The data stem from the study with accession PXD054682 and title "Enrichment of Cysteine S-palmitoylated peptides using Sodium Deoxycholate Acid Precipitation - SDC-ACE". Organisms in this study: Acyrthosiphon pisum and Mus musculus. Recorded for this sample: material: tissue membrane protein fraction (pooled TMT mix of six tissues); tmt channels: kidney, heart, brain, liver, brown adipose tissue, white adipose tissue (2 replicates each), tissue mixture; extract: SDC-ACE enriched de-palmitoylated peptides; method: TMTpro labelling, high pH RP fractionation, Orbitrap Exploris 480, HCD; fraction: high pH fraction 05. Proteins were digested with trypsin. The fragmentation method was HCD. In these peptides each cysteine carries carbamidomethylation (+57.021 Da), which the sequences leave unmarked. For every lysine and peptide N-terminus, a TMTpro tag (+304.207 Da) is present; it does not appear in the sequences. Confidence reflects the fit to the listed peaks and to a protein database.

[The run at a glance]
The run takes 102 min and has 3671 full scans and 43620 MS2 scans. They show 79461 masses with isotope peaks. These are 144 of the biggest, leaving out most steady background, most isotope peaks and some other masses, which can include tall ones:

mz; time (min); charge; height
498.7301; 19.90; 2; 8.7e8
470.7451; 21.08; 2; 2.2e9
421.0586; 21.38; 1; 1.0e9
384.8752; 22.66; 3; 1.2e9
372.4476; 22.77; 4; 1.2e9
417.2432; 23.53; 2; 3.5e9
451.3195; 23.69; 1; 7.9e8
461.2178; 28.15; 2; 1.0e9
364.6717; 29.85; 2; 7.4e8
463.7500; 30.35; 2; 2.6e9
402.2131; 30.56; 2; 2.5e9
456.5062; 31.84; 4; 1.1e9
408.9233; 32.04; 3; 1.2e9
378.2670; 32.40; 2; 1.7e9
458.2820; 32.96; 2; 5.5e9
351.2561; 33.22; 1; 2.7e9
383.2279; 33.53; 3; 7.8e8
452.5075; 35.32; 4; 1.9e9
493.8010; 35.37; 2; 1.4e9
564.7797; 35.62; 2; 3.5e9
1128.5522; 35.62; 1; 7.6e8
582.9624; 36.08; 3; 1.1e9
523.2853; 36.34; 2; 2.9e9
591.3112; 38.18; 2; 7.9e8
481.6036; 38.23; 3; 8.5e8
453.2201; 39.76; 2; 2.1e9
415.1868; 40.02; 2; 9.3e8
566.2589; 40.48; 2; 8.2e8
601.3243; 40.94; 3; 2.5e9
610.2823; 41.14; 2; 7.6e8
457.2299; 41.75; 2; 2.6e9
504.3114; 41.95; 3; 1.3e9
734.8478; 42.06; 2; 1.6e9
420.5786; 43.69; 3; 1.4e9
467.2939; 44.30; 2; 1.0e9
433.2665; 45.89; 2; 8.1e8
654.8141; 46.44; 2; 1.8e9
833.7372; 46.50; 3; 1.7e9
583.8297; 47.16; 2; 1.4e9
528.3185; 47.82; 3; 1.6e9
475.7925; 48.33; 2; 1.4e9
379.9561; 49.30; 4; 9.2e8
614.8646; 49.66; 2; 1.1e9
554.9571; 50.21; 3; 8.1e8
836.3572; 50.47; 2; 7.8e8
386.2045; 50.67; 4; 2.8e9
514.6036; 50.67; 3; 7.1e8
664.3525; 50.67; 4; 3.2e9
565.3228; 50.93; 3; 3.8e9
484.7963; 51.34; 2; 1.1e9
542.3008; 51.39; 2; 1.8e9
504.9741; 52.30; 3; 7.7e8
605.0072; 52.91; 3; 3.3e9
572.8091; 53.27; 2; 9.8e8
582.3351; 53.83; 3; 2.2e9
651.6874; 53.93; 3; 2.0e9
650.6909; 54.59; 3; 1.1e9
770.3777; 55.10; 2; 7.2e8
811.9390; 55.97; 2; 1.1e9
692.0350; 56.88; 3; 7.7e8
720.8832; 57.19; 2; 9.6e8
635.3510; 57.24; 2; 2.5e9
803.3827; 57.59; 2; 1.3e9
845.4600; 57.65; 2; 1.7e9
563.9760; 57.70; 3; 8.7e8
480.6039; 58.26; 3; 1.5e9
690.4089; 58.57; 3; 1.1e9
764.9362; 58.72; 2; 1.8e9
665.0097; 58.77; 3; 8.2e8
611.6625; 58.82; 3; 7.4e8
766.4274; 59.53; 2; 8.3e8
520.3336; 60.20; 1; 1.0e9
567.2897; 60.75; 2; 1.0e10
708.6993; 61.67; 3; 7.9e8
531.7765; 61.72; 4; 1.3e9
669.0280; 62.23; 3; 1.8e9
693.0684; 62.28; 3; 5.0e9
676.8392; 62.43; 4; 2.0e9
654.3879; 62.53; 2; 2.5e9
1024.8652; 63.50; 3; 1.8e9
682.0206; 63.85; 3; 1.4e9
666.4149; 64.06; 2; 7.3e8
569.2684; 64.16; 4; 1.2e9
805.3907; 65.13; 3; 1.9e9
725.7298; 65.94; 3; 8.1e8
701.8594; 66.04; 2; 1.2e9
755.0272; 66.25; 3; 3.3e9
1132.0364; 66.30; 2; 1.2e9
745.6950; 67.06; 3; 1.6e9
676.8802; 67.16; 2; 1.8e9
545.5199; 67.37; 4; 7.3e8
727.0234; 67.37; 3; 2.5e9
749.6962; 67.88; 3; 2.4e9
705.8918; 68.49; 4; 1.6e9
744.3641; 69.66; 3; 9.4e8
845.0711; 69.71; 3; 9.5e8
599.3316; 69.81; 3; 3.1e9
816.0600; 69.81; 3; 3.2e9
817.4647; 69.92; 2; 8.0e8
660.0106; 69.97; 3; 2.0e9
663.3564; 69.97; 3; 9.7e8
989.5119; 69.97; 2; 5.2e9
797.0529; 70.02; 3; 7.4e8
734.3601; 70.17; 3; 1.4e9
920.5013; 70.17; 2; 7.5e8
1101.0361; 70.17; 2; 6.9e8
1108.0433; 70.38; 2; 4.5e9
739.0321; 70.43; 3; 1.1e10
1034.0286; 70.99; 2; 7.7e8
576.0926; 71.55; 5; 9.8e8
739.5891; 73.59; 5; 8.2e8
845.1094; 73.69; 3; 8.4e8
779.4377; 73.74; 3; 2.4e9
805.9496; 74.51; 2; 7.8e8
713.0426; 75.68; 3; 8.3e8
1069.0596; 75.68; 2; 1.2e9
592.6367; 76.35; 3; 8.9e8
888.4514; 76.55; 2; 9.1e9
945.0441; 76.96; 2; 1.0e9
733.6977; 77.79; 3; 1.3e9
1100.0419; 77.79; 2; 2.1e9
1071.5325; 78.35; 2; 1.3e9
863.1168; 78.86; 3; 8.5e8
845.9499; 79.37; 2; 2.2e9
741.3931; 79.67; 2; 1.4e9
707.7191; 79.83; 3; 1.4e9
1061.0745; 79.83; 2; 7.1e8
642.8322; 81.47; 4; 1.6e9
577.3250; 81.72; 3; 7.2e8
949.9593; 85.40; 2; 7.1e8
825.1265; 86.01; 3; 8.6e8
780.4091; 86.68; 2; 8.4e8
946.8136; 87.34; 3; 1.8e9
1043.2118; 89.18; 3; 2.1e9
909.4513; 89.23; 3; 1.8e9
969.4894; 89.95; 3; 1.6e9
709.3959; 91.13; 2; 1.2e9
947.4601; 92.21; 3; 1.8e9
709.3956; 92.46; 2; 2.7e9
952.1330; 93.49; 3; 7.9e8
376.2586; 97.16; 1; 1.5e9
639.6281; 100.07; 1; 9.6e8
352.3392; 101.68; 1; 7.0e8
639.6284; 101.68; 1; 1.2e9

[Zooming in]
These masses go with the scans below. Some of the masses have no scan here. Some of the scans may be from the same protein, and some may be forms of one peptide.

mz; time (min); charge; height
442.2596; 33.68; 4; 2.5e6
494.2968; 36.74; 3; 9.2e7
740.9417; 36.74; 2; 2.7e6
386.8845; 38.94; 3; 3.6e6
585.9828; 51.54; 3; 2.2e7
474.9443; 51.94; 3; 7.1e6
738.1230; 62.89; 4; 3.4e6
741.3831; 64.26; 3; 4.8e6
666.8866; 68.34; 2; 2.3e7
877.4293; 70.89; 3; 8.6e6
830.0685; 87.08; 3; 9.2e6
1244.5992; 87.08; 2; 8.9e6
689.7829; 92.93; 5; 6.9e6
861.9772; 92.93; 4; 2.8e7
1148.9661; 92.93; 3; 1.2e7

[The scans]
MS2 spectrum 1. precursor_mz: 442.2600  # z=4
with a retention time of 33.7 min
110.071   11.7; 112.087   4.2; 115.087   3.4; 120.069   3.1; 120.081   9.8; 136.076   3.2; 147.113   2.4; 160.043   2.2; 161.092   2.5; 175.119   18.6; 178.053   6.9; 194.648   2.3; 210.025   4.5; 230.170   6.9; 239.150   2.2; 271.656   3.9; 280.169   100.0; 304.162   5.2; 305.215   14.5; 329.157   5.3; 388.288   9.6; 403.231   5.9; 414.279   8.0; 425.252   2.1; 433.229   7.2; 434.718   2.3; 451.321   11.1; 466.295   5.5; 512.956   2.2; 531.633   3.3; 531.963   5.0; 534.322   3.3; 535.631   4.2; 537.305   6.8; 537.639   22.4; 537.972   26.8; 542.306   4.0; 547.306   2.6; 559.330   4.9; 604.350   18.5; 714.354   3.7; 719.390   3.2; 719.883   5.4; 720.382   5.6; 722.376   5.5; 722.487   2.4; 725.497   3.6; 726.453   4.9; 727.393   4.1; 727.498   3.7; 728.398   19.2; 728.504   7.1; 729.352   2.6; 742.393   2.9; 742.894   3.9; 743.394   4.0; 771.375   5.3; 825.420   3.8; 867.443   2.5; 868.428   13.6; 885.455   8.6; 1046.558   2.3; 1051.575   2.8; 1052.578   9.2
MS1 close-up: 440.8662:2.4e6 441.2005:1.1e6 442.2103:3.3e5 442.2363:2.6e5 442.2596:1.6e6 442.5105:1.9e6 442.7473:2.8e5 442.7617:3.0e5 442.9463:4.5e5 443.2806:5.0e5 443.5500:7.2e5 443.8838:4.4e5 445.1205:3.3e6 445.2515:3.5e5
What each peak is: {"112.087": "imm R-NH3", "175.119": "y1", "271.656": "y4-NH3++", "280.169": "y4++", "304.162": "y2", "305.215": "cleaved tag", "434.718": "y8-NH3++", "542.306": "y4-NH3", "559.330": "y4", "604.350": "b7++", "714.354": "y6-NH3", "771.375": "y7-NH3", "867.443": "y8-H2O", "868.428": "y8-NH3", "885.455": "y8"}
Best candidate: SGKPGGDVRER
Reliability: 90%
Source protein: Succinyl-CoA:3-ketoacid coenzyme A transferase 1, mitochondrial (Oxct1, Q9D0K2)

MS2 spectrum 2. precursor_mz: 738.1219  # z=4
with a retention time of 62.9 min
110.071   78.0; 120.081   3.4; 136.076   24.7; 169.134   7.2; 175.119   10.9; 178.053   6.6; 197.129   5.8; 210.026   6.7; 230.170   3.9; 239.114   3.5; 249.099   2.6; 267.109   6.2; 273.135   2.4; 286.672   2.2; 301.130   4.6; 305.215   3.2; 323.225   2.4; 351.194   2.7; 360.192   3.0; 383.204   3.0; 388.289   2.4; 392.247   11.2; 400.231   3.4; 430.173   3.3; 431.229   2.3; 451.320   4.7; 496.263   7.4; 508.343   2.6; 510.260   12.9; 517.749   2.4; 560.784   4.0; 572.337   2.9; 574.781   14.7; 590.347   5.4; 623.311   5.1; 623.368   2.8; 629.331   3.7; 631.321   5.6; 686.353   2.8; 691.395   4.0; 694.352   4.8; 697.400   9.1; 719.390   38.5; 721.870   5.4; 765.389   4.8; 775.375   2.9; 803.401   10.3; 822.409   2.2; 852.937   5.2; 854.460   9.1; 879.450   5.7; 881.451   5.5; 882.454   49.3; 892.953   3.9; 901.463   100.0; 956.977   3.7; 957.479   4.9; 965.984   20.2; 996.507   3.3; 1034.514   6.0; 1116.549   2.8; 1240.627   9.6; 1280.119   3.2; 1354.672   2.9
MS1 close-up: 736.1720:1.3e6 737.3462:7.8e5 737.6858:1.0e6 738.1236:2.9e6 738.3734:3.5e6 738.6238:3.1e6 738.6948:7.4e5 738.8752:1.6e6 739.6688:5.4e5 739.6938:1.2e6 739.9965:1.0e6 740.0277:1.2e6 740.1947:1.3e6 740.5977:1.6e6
What each peak is: {"110.071": "imm H", "120.081": "imm F", "136.076": "imm Y", "169.134": "internal PV-CO", "175.119": "y1", "197.129": "internal PV", "239.114": "internal HE-CO", "249.099": "internal HE-H2O", "267.109": "internal HE", "273.135": "internal YH-CO", "301.130": "internal YH", "305.215": "cleaved tag", "360.192": "internal PVY", "383.204": "y3-NH3", "392.247": "b1", "400.231": "y3", "430.173": "internal EYH", "431.229": "internal PVYA", "510.260": "b6++", "572.337": "b3-H2O", "574.781": "b7++", "590.347": "b3", "623.311": "b8++", "629.331": "y10++", "686.353": "y11++", "691.395": "a4", "697.400": "y6", "719.390": "b4", "721.870": "y12++", "803.401": "y13++", "852.937": "y14++", "854.460": "a5", "882.454": "b5", "892.953": "y15-NH3++", "901.463": "y15++", "956.977": "y16-H2O++", "957.479": "y16-NH3++", "965.984": "y16++", "996.507": "y8-NH3", "1034.514": "y17++", "1240.627": "y10-NH3", "1354.672": "y11-NH3"}
Best candidate: SPTEYHEPVYANPFCRPVTPQR
Reliability: 99%
Source protein: Palmdelphin (Palmd, Q9JHU2)

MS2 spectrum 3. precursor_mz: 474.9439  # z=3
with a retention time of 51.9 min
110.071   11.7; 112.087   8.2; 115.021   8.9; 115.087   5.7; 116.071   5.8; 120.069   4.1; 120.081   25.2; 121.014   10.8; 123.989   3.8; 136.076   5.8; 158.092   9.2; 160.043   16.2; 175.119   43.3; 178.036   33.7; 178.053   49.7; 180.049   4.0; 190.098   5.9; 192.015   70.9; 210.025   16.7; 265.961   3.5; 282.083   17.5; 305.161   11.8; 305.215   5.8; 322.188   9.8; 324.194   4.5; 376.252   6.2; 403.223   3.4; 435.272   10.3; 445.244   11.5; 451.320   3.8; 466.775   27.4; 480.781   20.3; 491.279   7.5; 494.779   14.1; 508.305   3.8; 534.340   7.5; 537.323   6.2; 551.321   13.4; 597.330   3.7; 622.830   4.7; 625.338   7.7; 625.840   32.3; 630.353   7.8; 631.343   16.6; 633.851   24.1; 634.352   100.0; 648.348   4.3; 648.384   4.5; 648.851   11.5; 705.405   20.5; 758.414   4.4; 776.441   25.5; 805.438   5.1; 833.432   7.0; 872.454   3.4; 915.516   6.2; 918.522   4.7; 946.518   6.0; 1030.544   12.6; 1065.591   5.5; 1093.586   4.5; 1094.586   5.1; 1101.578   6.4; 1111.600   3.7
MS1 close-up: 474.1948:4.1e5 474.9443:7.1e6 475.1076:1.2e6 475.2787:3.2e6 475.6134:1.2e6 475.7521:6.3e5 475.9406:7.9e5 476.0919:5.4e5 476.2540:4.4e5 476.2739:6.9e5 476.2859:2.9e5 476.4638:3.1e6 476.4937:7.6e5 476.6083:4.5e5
What each peak is: {"112.087": "imm R-NH3", "120.081": "imm F", "158.092": "y1-NH3", "175.119": "y1", "305.161": "y2-NH3", "305.215": "cleaved tag", "322.188": "y2", "324.194": "b3++", "376.252": "b1", "435.272": "y3", "445.244": "b6++", "466.775": "y8++", "491.279": "b2", "494.779": "b7++", "534.340": "y4", "551.321": "b8++", "630.353": "b3-NH3", "648.384": "y5", "705.405": "y6", "758.414": "b5-NH3", "776.441": "y7", "872.454": "b6-NH3", "915.516": "y8-NH3", "1030.544": "y9-NH3"}
Best candidate: ADRAGNVIFR
Reliability: 99%
Source protein: Succinyl-CoA:3-ketoacid coenzyme A transferase 1, mitochondrial (Oxct1, Q9D0K2)

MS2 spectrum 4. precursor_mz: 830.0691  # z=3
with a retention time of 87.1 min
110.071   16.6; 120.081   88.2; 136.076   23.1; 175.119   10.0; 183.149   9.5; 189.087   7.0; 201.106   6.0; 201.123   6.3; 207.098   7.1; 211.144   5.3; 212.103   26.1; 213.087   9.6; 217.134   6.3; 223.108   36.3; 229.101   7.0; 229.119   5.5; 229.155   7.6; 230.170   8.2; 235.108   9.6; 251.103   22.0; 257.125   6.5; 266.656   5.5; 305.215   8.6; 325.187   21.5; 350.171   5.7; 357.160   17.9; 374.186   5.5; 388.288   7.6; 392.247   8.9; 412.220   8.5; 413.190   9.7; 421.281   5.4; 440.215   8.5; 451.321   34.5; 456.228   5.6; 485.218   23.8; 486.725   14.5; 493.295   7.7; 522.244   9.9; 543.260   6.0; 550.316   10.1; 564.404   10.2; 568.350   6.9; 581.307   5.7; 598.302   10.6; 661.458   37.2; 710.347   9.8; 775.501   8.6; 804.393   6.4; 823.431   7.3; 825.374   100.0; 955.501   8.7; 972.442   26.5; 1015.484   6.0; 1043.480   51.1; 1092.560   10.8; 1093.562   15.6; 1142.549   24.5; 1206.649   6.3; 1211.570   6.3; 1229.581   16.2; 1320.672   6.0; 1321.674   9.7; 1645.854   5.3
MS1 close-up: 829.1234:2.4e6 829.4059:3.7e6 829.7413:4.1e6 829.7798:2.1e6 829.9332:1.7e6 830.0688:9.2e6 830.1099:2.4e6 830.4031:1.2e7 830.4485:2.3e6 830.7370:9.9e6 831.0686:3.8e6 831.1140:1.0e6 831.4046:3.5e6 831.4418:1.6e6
What each peak is: {"120.081": "imm F", "189.087": "y2-H2O", "207.098": "y2", "305.215": "cleaved tag", "325.187": "internal PNL", "357.160": "internal PMQ", "392.247": "b1", "412.220": "internal SPNL", "456.228": "internal PNLM", "485.218": "internal PMQQ", "493.295": "b2", "550.316": "b3", "598.302": "internal PMQQI", "710.347": "b4", "804.393": "y7", "825.374": "b5", "972.442": "b6", "1015.484": "a7", "1043.480": "b7", "1142.549": "b8", "1211.570": "b9-H2O", "1229.581": "b9"}
Best candidate: STGCDFAVSPNLMPMQQIST
Reliability: 99%
Source protein: Succinyl-CoA:3-ketoacid coenzyme A transferase 1, mitochondrial (Oxct1, Q9D0K2)

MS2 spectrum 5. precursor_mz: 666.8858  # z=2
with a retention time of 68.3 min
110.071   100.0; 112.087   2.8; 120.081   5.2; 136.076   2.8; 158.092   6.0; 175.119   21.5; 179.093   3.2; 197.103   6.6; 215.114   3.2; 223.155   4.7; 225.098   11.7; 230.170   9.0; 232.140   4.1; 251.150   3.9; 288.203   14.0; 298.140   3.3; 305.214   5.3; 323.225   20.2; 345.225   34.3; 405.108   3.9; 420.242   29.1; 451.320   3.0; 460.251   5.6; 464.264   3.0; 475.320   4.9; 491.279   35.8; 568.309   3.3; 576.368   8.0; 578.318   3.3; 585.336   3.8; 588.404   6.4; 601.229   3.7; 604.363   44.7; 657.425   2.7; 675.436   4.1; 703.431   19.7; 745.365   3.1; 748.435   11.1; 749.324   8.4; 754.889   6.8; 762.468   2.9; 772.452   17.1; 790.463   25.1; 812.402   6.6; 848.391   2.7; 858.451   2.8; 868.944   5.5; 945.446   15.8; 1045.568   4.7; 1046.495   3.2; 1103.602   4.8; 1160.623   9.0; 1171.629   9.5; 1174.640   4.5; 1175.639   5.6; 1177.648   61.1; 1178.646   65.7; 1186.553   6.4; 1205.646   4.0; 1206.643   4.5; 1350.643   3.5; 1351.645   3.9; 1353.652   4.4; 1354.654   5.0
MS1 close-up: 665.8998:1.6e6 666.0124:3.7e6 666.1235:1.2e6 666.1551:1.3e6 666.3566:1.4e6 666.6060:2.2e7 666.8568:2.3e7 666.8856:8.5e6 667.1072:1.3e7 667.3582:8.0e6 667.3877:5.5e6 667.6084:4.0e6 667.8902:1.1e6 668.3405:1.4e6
What each peak is: {"112.087": "imm R-NH3", "158.092": "y1-NH3", "175.119": "y1", "288.203": "y2", "305.214": "cleaved tag", "475.320": "b2", "568.309": "y5-NH3", "585.336": "y5", "588.404": "b3", "745.365": "y6", "748.435": "b4", "858.451": "y7", "1045.568": "b7"}
Best candidate: GLLCPAEIR
Reliability: 90%
Source protein: Myotonin-protein kinase (Dmpk, P54265)

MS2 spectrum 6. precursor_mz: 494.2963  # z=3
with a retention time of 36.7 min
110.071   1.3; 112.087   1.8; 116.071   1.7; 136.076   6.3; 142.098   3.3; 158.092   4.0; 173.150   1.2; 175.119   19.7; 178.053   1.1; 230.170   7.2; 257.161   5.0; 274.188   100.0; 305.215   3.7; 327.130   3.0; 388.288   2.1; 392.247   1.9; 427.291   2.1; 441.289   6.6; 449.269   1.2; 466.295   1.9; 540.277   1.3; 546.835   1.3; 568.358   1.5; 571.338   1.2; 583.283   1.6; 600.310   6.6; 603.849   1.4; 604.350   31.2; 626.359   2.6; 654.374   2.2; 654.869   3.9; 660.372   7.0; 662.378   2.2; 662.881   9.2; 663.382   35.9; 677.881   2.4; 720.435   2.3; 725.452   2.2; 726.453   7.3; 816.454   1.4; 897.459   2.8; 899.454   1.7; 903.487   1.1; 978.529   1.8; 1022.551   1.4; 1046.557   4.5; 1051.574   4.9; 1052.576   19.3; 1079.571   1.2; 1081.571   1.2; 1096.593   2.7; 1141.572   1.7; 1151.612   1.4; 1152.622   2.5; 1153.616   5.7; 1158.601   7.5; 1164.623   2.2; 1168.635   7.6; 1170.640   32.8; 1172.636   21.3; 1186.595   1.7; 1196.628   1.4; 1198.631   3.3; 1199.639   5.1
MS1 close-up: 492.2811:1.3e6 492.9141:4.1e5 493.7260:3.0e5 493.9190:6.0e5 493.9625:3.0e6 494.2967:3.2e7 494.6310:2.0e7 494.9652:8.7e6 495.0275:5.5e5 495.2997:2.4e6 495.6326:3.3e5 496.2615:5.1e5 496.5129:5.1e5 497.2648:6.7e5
Compared with scan 1, this peptide measures about 285.14 Da lighter. Shared peaks include that scan's b7++ and y1. Shifted by that mass: scan 1's y4 to 274.188 (y2 here), y8 to 600.310 (y6 here).
What each peak is: {"112.087": "imm R-NH3", "158.092": "y1-NH3", "175.119": "y1", "257.161": "y2-NH3", "274.188": "y2", "305.215": "cleaved tag", "327.130": "internal PGGD", "392.247": "b1", "441.289": "b3++", "449.269": "b2", "546.835": "b6++", "583.283": "y6-NH3", "600.310": "y6", "604.350": "b7++"}
Best candidate: SGKPGGDVR
Reliability: 99%
Source protein: Succinyl-CoA:3-ketoacid coenzyme A transferase 1, mitochondrial (Oxct1, Q9D0K2)

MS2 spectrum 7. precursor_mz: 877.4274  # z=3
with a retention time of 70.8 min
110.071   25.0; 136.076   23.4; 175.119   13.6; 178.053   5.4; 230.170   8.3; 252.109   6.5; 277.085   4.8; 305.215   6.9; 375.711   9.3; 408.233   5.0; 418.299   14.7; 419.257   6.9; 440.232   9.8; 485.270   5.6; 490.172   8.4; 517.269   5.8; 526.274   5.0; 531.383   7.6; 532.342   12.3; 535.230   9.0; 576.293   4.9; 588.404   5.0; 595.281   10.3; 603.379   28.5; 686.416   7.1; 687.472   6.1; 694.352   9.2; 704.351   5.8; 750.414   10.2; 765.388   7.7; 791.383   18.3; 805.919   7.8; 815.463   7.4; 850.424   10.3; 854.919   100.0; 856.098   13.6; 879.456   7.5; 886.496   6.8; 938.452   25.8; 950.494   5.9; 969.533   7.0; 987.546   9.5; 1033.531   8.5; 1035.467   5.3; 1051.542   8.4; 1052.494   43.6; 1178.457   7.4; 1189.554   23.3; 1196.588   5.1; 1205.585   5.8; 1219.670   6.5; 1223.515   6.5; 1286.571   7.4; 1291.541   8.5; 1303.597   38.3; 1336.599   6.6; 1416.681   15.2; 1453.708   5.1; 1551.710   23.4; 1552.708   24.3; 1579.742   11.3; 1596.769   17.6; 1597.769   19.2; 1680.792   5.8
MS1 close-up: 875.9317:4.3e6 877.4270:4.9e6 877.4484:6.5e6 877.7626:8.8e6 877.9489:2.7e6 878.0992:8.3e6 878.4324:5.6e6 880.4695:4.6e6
What each peak is: {"110.071": "imm H", "136.076": "imm Y", "175.119": "y1", "252.109": "internal NH", "277.085": "internal M[+15.9949]E", "305.215": "cleaved tag", "419.257": "b1", "532.342": "b2", "576.293": "y4", "595.281": "y9++", "603.379": "b3", "686.416": "b4-CH4SO", "704.351": "y5", "750.414": "b4", "791.383": "y6", "815.463": "b5-CH4SO", "856.098": "p-CH4SO+++", "879.456": "b5", "886.496": "b6-CH4SO", "938.452": "y7", "950.494": "b6", "987.546": "b7-CH4SO", "1033.531": "b7-H2O", "1035.467": "y8-NH3", "1051.542": "b7", "1052.494": "y8", "1189.554": "y9", "1196.588": "b8-H2O", "1286.571": "y10-NH3", "1303.597": "y10", "1416.681": "y11", "1579.742": "y12", "1680.792": "y13"}
Best candidate: NLAM[+15.9949]EATYINHNFSQQCLR
Reliability: 90%
Source protein: Eukaryotic translation initiation factor 3 subunit D (Eif3d, O70194)

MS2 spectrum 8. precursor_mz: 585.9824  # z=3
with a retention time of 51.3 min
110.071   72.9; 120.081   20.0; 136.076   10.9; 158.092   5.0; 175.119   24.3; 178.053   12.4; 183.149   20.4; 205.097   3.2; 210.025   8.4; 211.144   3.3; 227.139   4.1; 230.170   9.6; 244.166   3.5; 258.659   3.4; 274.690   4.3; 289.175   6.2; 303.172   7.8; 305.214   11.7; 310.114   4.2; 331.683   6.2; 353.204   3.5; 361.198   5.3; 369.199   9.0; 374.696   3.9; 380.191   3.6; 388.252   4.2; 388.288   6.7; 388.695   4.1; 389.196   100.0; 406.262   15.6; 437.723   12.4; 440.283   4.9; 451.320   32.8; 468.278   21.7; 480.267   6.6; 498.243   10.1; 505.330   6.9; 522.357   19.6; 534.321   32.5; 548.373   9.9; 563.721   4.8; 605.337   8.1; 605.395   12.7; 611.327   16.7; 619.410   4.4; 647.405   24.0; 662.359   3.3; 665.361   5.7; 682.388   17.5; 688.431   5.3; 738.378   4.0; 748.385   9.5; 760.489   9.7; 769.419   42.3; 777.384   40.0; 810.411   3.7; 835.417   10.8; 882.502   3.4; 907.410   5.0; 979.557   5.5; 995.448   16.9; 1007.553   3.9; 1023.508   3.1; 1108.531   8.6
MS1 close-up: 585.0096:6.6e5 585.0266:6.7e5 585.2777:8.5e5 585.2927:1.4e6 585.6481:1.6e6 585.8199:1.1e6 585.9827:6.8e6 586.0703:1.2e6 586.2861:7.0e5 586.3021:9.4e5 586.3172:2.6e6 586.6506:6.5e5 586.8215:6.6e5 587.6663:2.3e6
What each peak is: {"110.071": "imm H", "136.076": "imm Y", "183.149": "internal PI-CO", "211.144": "internal PI", "303.172": "b2++", "305.214": "cleaved tag", "310.114": "internal HGD", "331.683": "b3++", "380.191": "b4-H2O++", "389.196": "b4++", "437.723": "b5++", "440.283": "a1", "451.320": "y1", "468.278": "b1", "505.330": "y2-NH3", "522.357": "y2", "605.337": "b2", "662.359": "b3", "665.361": "y3-NH3", "682.388": "y3", "769.419": "y4", "777.384": "b4", "882.502": "y5", "979.557": "y6"}
Best candidate: YHGDPISCAK
Reliability: 99%
Source protein: Complement C1s-1 subcomponent (C1s1, Q8CG14)

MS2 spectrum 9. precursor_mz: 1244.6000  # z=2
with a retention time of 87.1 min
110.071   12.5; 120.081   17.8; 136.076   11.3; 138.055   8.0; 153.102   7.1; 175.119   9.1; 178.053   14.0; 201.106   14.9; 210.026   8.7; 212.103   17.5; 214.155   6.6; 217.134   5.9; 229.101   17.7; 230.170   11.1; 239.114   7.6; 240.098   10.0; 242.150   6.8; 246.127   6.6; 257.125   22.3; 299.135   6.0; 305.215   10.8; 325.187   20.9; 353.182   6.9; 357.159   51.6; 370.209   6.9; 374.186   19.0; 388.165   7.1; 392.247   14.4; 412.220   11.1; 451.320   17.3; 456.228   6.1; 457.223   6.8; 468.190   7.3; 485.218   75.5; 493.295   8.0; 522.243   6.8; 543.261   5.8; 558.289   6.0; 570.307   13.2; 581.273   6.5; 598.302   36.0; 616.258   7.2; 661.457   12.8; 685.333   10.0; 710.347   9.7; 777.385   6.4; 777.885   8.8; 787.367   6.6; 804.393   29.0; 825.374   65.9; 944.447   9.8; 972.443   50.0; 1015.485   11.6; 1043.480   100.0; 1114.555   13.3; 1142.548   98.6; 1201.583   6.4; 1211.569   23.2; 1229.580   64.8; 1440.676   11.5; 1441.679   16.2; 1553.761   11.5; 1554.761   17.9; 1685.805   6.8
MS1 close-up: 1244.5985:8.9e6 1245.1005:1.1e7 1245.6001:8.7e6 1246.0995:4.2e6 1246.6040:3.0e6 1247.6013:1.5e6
Same neutral mass as scan 4, in a different charge state and at about the same time. The peaks in common include that scan's b2, b4, b5, b6, b7, b8, b9 and y7.
What each peak is: {"120.081": "imm F", "201.106": "internal MP-CO", "212.103": "internal PN", "214.155": "internal QI-CO", "229.101": "internal MP", "242.150": "internal QI", "257.125": "internal QQ", "299.135": "internal SPN", "305.215": "cleaved tag", "325.187": "internal PNL", "357.159": "internal PMQ", "370.209": "internal QQI", "388.165": "internal MQQ", "392.247": "b1", "412.220": "internal SPNL", "456.228": "internal PNLM", "485.218": "internal PMQQ", "493.295": "b2", "558.289": "y5-H2O", "598.302": "internal PMQQI", "685.333": "internal PMQQIS", "710.347": "b4", "787.367": "y7-NH3", "804.393": "y7", "825.374": "b5", "944.447": "a6", "972.443": "b6", "1015.485": "a7", "1043.480": "b7", "1114.555": "a8", "1142.548": "b8", "1201.583": "a9", "1211.569": "b9-H2O", "1229.580": "b9", "1440.676": "b11", "1441.679": "b11 iso1", "1553.761": "b12", "1554.761": "b12 iso1"}
Best candidate: STGCDFAVSPNLMPMQQIST
Reliability: 99%
Source protein: Succinyl-CoA:3-ketoacid coenzyme A transferase 1, mitochondrial (Oxct1, Q9D0K2)

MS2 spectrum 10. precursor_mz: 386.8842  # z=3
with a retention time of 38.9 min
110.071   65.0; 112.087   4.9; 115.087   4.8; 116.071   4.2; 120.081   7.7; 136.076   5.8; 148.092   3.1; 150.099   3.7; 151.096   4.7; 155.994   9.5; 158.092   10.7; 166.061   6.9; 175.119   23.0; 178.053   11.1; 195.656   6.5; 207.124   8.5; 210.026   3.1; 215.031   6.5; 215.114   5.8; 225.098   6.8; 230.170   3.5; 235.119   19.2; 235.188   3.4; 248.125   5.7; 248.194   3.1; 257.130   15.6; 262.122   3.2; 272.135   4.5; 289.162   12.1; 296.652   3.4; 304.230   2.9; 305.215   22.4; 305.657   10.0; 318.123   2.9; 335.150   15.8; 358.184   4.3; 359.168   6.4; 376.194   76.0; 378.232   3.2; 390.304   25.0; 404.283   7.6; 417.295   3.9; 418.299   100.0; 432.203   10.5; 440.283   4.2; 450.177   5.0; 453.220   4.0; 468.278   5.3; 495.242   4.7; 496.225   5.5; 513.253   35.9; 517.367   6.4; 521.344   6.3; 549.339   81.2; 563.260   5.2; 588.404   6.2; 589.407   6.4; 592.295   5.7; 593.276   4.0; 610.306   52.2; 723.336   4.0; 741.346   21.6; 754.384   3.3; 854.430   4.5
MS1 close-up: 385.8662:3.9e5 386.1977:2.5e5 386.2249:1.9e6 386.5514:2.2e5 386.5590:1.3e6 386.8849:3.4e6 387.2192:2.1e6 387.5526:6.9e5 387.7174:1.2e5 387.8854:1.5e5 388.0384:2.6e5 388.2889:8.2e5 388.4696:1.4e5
What each peak is: {"110.071": "imm H", "112.087": "imm R-NH3", "158.092": "y1-NH3", "175.119": "y1", "207.124": "internal PH-CO", "215.114": "y2-NH3", "225.098": "internal HS", "235.119": "internal PH", "248.125": "y5-H2O++", "257.130": "y5++", "272.135": "y3-NH3", "289.162": "y3", "296.652": "y6-H2O++", "305.215": "cleaved tag", "305.657": "y6++", "358.184": "y4-H2O", "359.168": "y4-NH3", "376.194": "y4", "390.304": "a1", "418.299": "b1", "495.242": "y5-H2O", "496.225": "y5-NH3", "513.253": "y5", "521.344": "a2", "549.339": "b2", "592.295": "y6-H2O", "593.276": "y6-NH3", "610.306": "y6", "723.336": "y7-H2O", "741.346": "y7"}
Best candidate: IMPHSGGR
Reliability: 99%
Source protein: Protein mono-ADP-ribosyltransferase PARP3 (Parp3, Q3ULW8)

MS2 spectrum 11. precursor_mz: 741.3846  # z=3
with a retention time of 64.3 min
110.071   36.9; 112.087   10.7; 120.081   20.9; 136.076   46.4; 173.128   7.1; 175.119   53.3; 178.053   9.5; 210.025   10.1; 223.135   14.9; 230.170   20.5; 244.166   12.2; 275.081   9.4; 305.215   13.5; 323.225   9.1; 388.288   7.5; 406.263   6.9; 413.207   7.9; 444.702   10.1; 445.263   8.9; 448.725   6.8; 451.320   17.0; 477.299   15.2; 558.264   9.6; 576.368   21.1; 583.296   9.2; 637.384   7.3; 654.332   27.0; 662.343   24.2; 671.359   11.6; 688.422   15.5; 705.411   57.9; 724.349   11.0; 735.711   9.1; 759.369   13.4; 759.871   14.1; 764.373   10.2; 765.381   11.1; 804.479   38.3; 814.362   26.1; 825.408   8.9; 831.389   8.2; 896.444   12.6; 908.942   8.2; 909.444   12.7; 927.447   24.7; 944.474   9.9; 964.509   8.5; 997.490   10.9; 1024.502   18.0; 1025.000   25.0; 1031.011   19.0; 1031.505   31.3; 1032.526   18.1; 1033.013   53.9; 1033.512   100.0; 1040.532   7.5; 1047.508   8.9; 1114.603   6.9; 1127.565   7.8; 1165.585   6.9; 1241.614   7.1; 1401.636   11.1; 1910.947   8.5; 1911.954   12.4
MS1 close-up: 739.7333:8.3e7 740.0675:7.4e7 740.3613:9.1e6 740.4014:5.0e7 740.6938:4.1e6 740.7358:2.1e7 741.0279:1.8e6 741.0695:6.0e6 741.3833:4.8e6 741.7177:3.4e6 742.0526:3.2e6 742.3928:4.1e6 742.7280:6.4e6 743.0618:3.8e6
What each peak is: {"112.087": "imm R-NH3", "175.119": "y1", "223.135": "y3++", "305.215": "cleaved tag", "406.263": "b1", "445.263": "y3", "477.299": "b2", "576.368": "b3", "654.332": "y5-NH3", "671.359": "y5", "705.411": "b4", "735.711": "p-NH3+++", "759.369": "y12++", "759.871": "y12++ iso1", "804.479": "b5", "814.362": "y6-NH3", "831.389": "y6", "908.942": "y15++", "909.444": "y15++ iso1", "927.447": "y7-NH3", "944.474": "y7", "964.509": "b6", "1040.532": "y8-NH3", "1127.565": "y9-NH3", "1165.585": "b8", "1241.614": "y10-NH3", "1401.636": "y11-NH3"}
Best candidate: TAVEVCNSILCPENRR
Reliability: 99%
Source protein: Transcription elongation factor, mitochondrial (Tefm, Q5SSK3)

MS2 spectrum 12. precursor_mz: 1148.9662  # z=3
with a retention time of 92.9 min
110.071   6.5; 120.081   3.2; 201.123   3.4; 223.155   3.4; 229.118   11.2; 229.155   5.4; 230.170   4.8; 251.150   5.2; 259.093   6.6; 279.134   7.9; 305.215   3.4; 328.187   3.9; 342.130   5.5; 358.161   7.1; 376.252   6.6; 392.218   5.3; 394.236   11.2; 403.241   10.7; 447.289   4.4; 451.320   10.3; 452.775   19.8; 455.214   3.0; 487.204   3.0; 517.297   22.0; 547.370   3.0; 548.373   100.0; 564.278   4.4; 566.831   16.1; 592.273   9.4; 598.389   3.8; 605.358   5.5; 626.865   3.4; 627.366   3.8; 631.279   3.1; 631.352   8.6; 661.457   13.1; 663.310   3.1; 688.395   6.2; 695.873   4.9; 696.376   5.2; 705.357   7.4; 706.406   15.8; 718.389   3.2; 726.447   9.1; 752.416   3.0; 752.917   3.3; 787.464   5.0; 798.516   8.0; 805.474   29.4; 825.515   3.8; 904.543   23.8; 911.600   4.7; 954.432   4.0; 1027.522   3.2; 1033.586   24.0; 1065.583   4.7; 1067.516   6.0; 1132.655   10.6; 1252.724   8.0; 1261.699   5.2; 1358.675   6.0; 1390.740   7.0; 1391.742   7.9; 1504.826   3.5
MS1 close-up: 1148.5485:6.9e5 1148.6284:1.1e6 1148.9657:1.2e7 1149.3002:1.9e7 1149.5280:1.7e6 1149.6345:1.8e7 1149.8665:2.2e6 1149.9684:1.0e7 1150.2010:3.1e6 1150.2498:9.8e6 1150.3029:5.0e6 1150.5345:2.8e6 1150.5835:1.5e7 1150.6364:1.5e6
What each peak is: {"110.071": "imm H", "120.081": "imm F", "201.123": "internal TV", "223.155": "internal IH-CO", "229.118": "internal VE", "251.150": "internal IH", "259.093": "internal EE", "305.215": "cleaved tag", "328.187": "internal VVE", "342.130": "internal PED", "358.161": "internal EVE", "376.252": "b1", "447.289": "b2", "451.320": "y1", "455.214": "internal PEDI", "487.204": "internal EVEE", "548.373": "y2", "592.273": "internal PEDIH", "605.358": "b4", "626.865": "y8++", "627.366": "y8++ iso1", "661.457": "y3", "688.395": "b5-H2O", "705.357": "internal PEDIHI", "706.406": "b5", "787.464": "b6-H2O", "798.516": "y4", "805.474": "b6", "904.543": "b7", "911.600": "y5", "1033.586": "b8", "1132.655": "b9", "1252.724": "y8", "1261.699": "b10", "1390.740": "b11", "1391.742": "b11 iso1"}
Best candidate: AAGTTVVEVEEIVDIGSFAPEDIHIPK
Reliability: 99%
Source protein: Succinyl-CoA:3-ketoacid coenzyme A transferase 1, mitochondrial (Oxct1, Q9D0K2)

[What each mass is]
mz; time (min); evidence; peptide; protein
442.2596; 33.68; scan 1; SGKPGGDVRER; Oxct1
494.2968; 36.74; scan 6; SGKPGGDVR; Oxct1
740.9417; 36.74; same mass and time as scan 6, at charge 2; SGKPGGDVR; Oxct1
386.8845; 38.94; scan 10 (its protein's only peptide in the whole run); IMPHSGGR; Parp3 (rests on one peptide)
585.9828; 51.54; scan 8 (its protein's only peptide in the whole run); YHGDPISCAK; C1s1 (rests on one peptide)
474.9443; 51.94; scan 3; ADRAGNVIFR; Oxct1
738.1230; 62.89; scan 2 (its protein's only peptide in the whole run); SPTEYHEPVYANPFCRPVTPQR; Palmd (rests on one peptide)
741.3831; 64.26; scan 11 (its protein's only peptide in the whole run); TAVEVCNSILCPENRR; Tefm (rests on one peptide)
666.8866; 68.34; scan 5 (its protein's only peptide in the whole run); GLLCPAEIR; Dmpk (rests on one peptide)
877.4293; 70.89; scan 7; NLAM[+15.9949]EATYINHNFSQQCLR; Eif3d
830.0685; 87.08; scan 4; STGCDFAVSPNLMPMQQIST; Oxct1
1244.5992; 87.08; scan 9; STGCDFAVSPNLMPMQQIST; Oxct1
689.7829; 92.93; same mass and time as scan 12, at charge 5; AAGTTVVEVEEIVDIGSFAPEDIHIPK; Oxct1
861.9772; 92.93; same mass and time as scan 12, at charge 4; AAGTTVVEVEEIVDIGSFAPEDIHIPK; Oxct1
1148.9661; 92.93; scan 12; AAGTTVVEVEEIVDIGSFAPEDIHIPK; Oxct1

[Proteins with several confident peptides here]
- Scans 1, 3, 4, 6, 9 and 12: 5 peptides of Succinyl-CoA:3-ketoacid coenzyme A transferase 1, mitochondrial (Oxct1, Q9D0K2). These scans cover residues 215-224, 237-263, 294-304 and 501-520 of its 520 residues.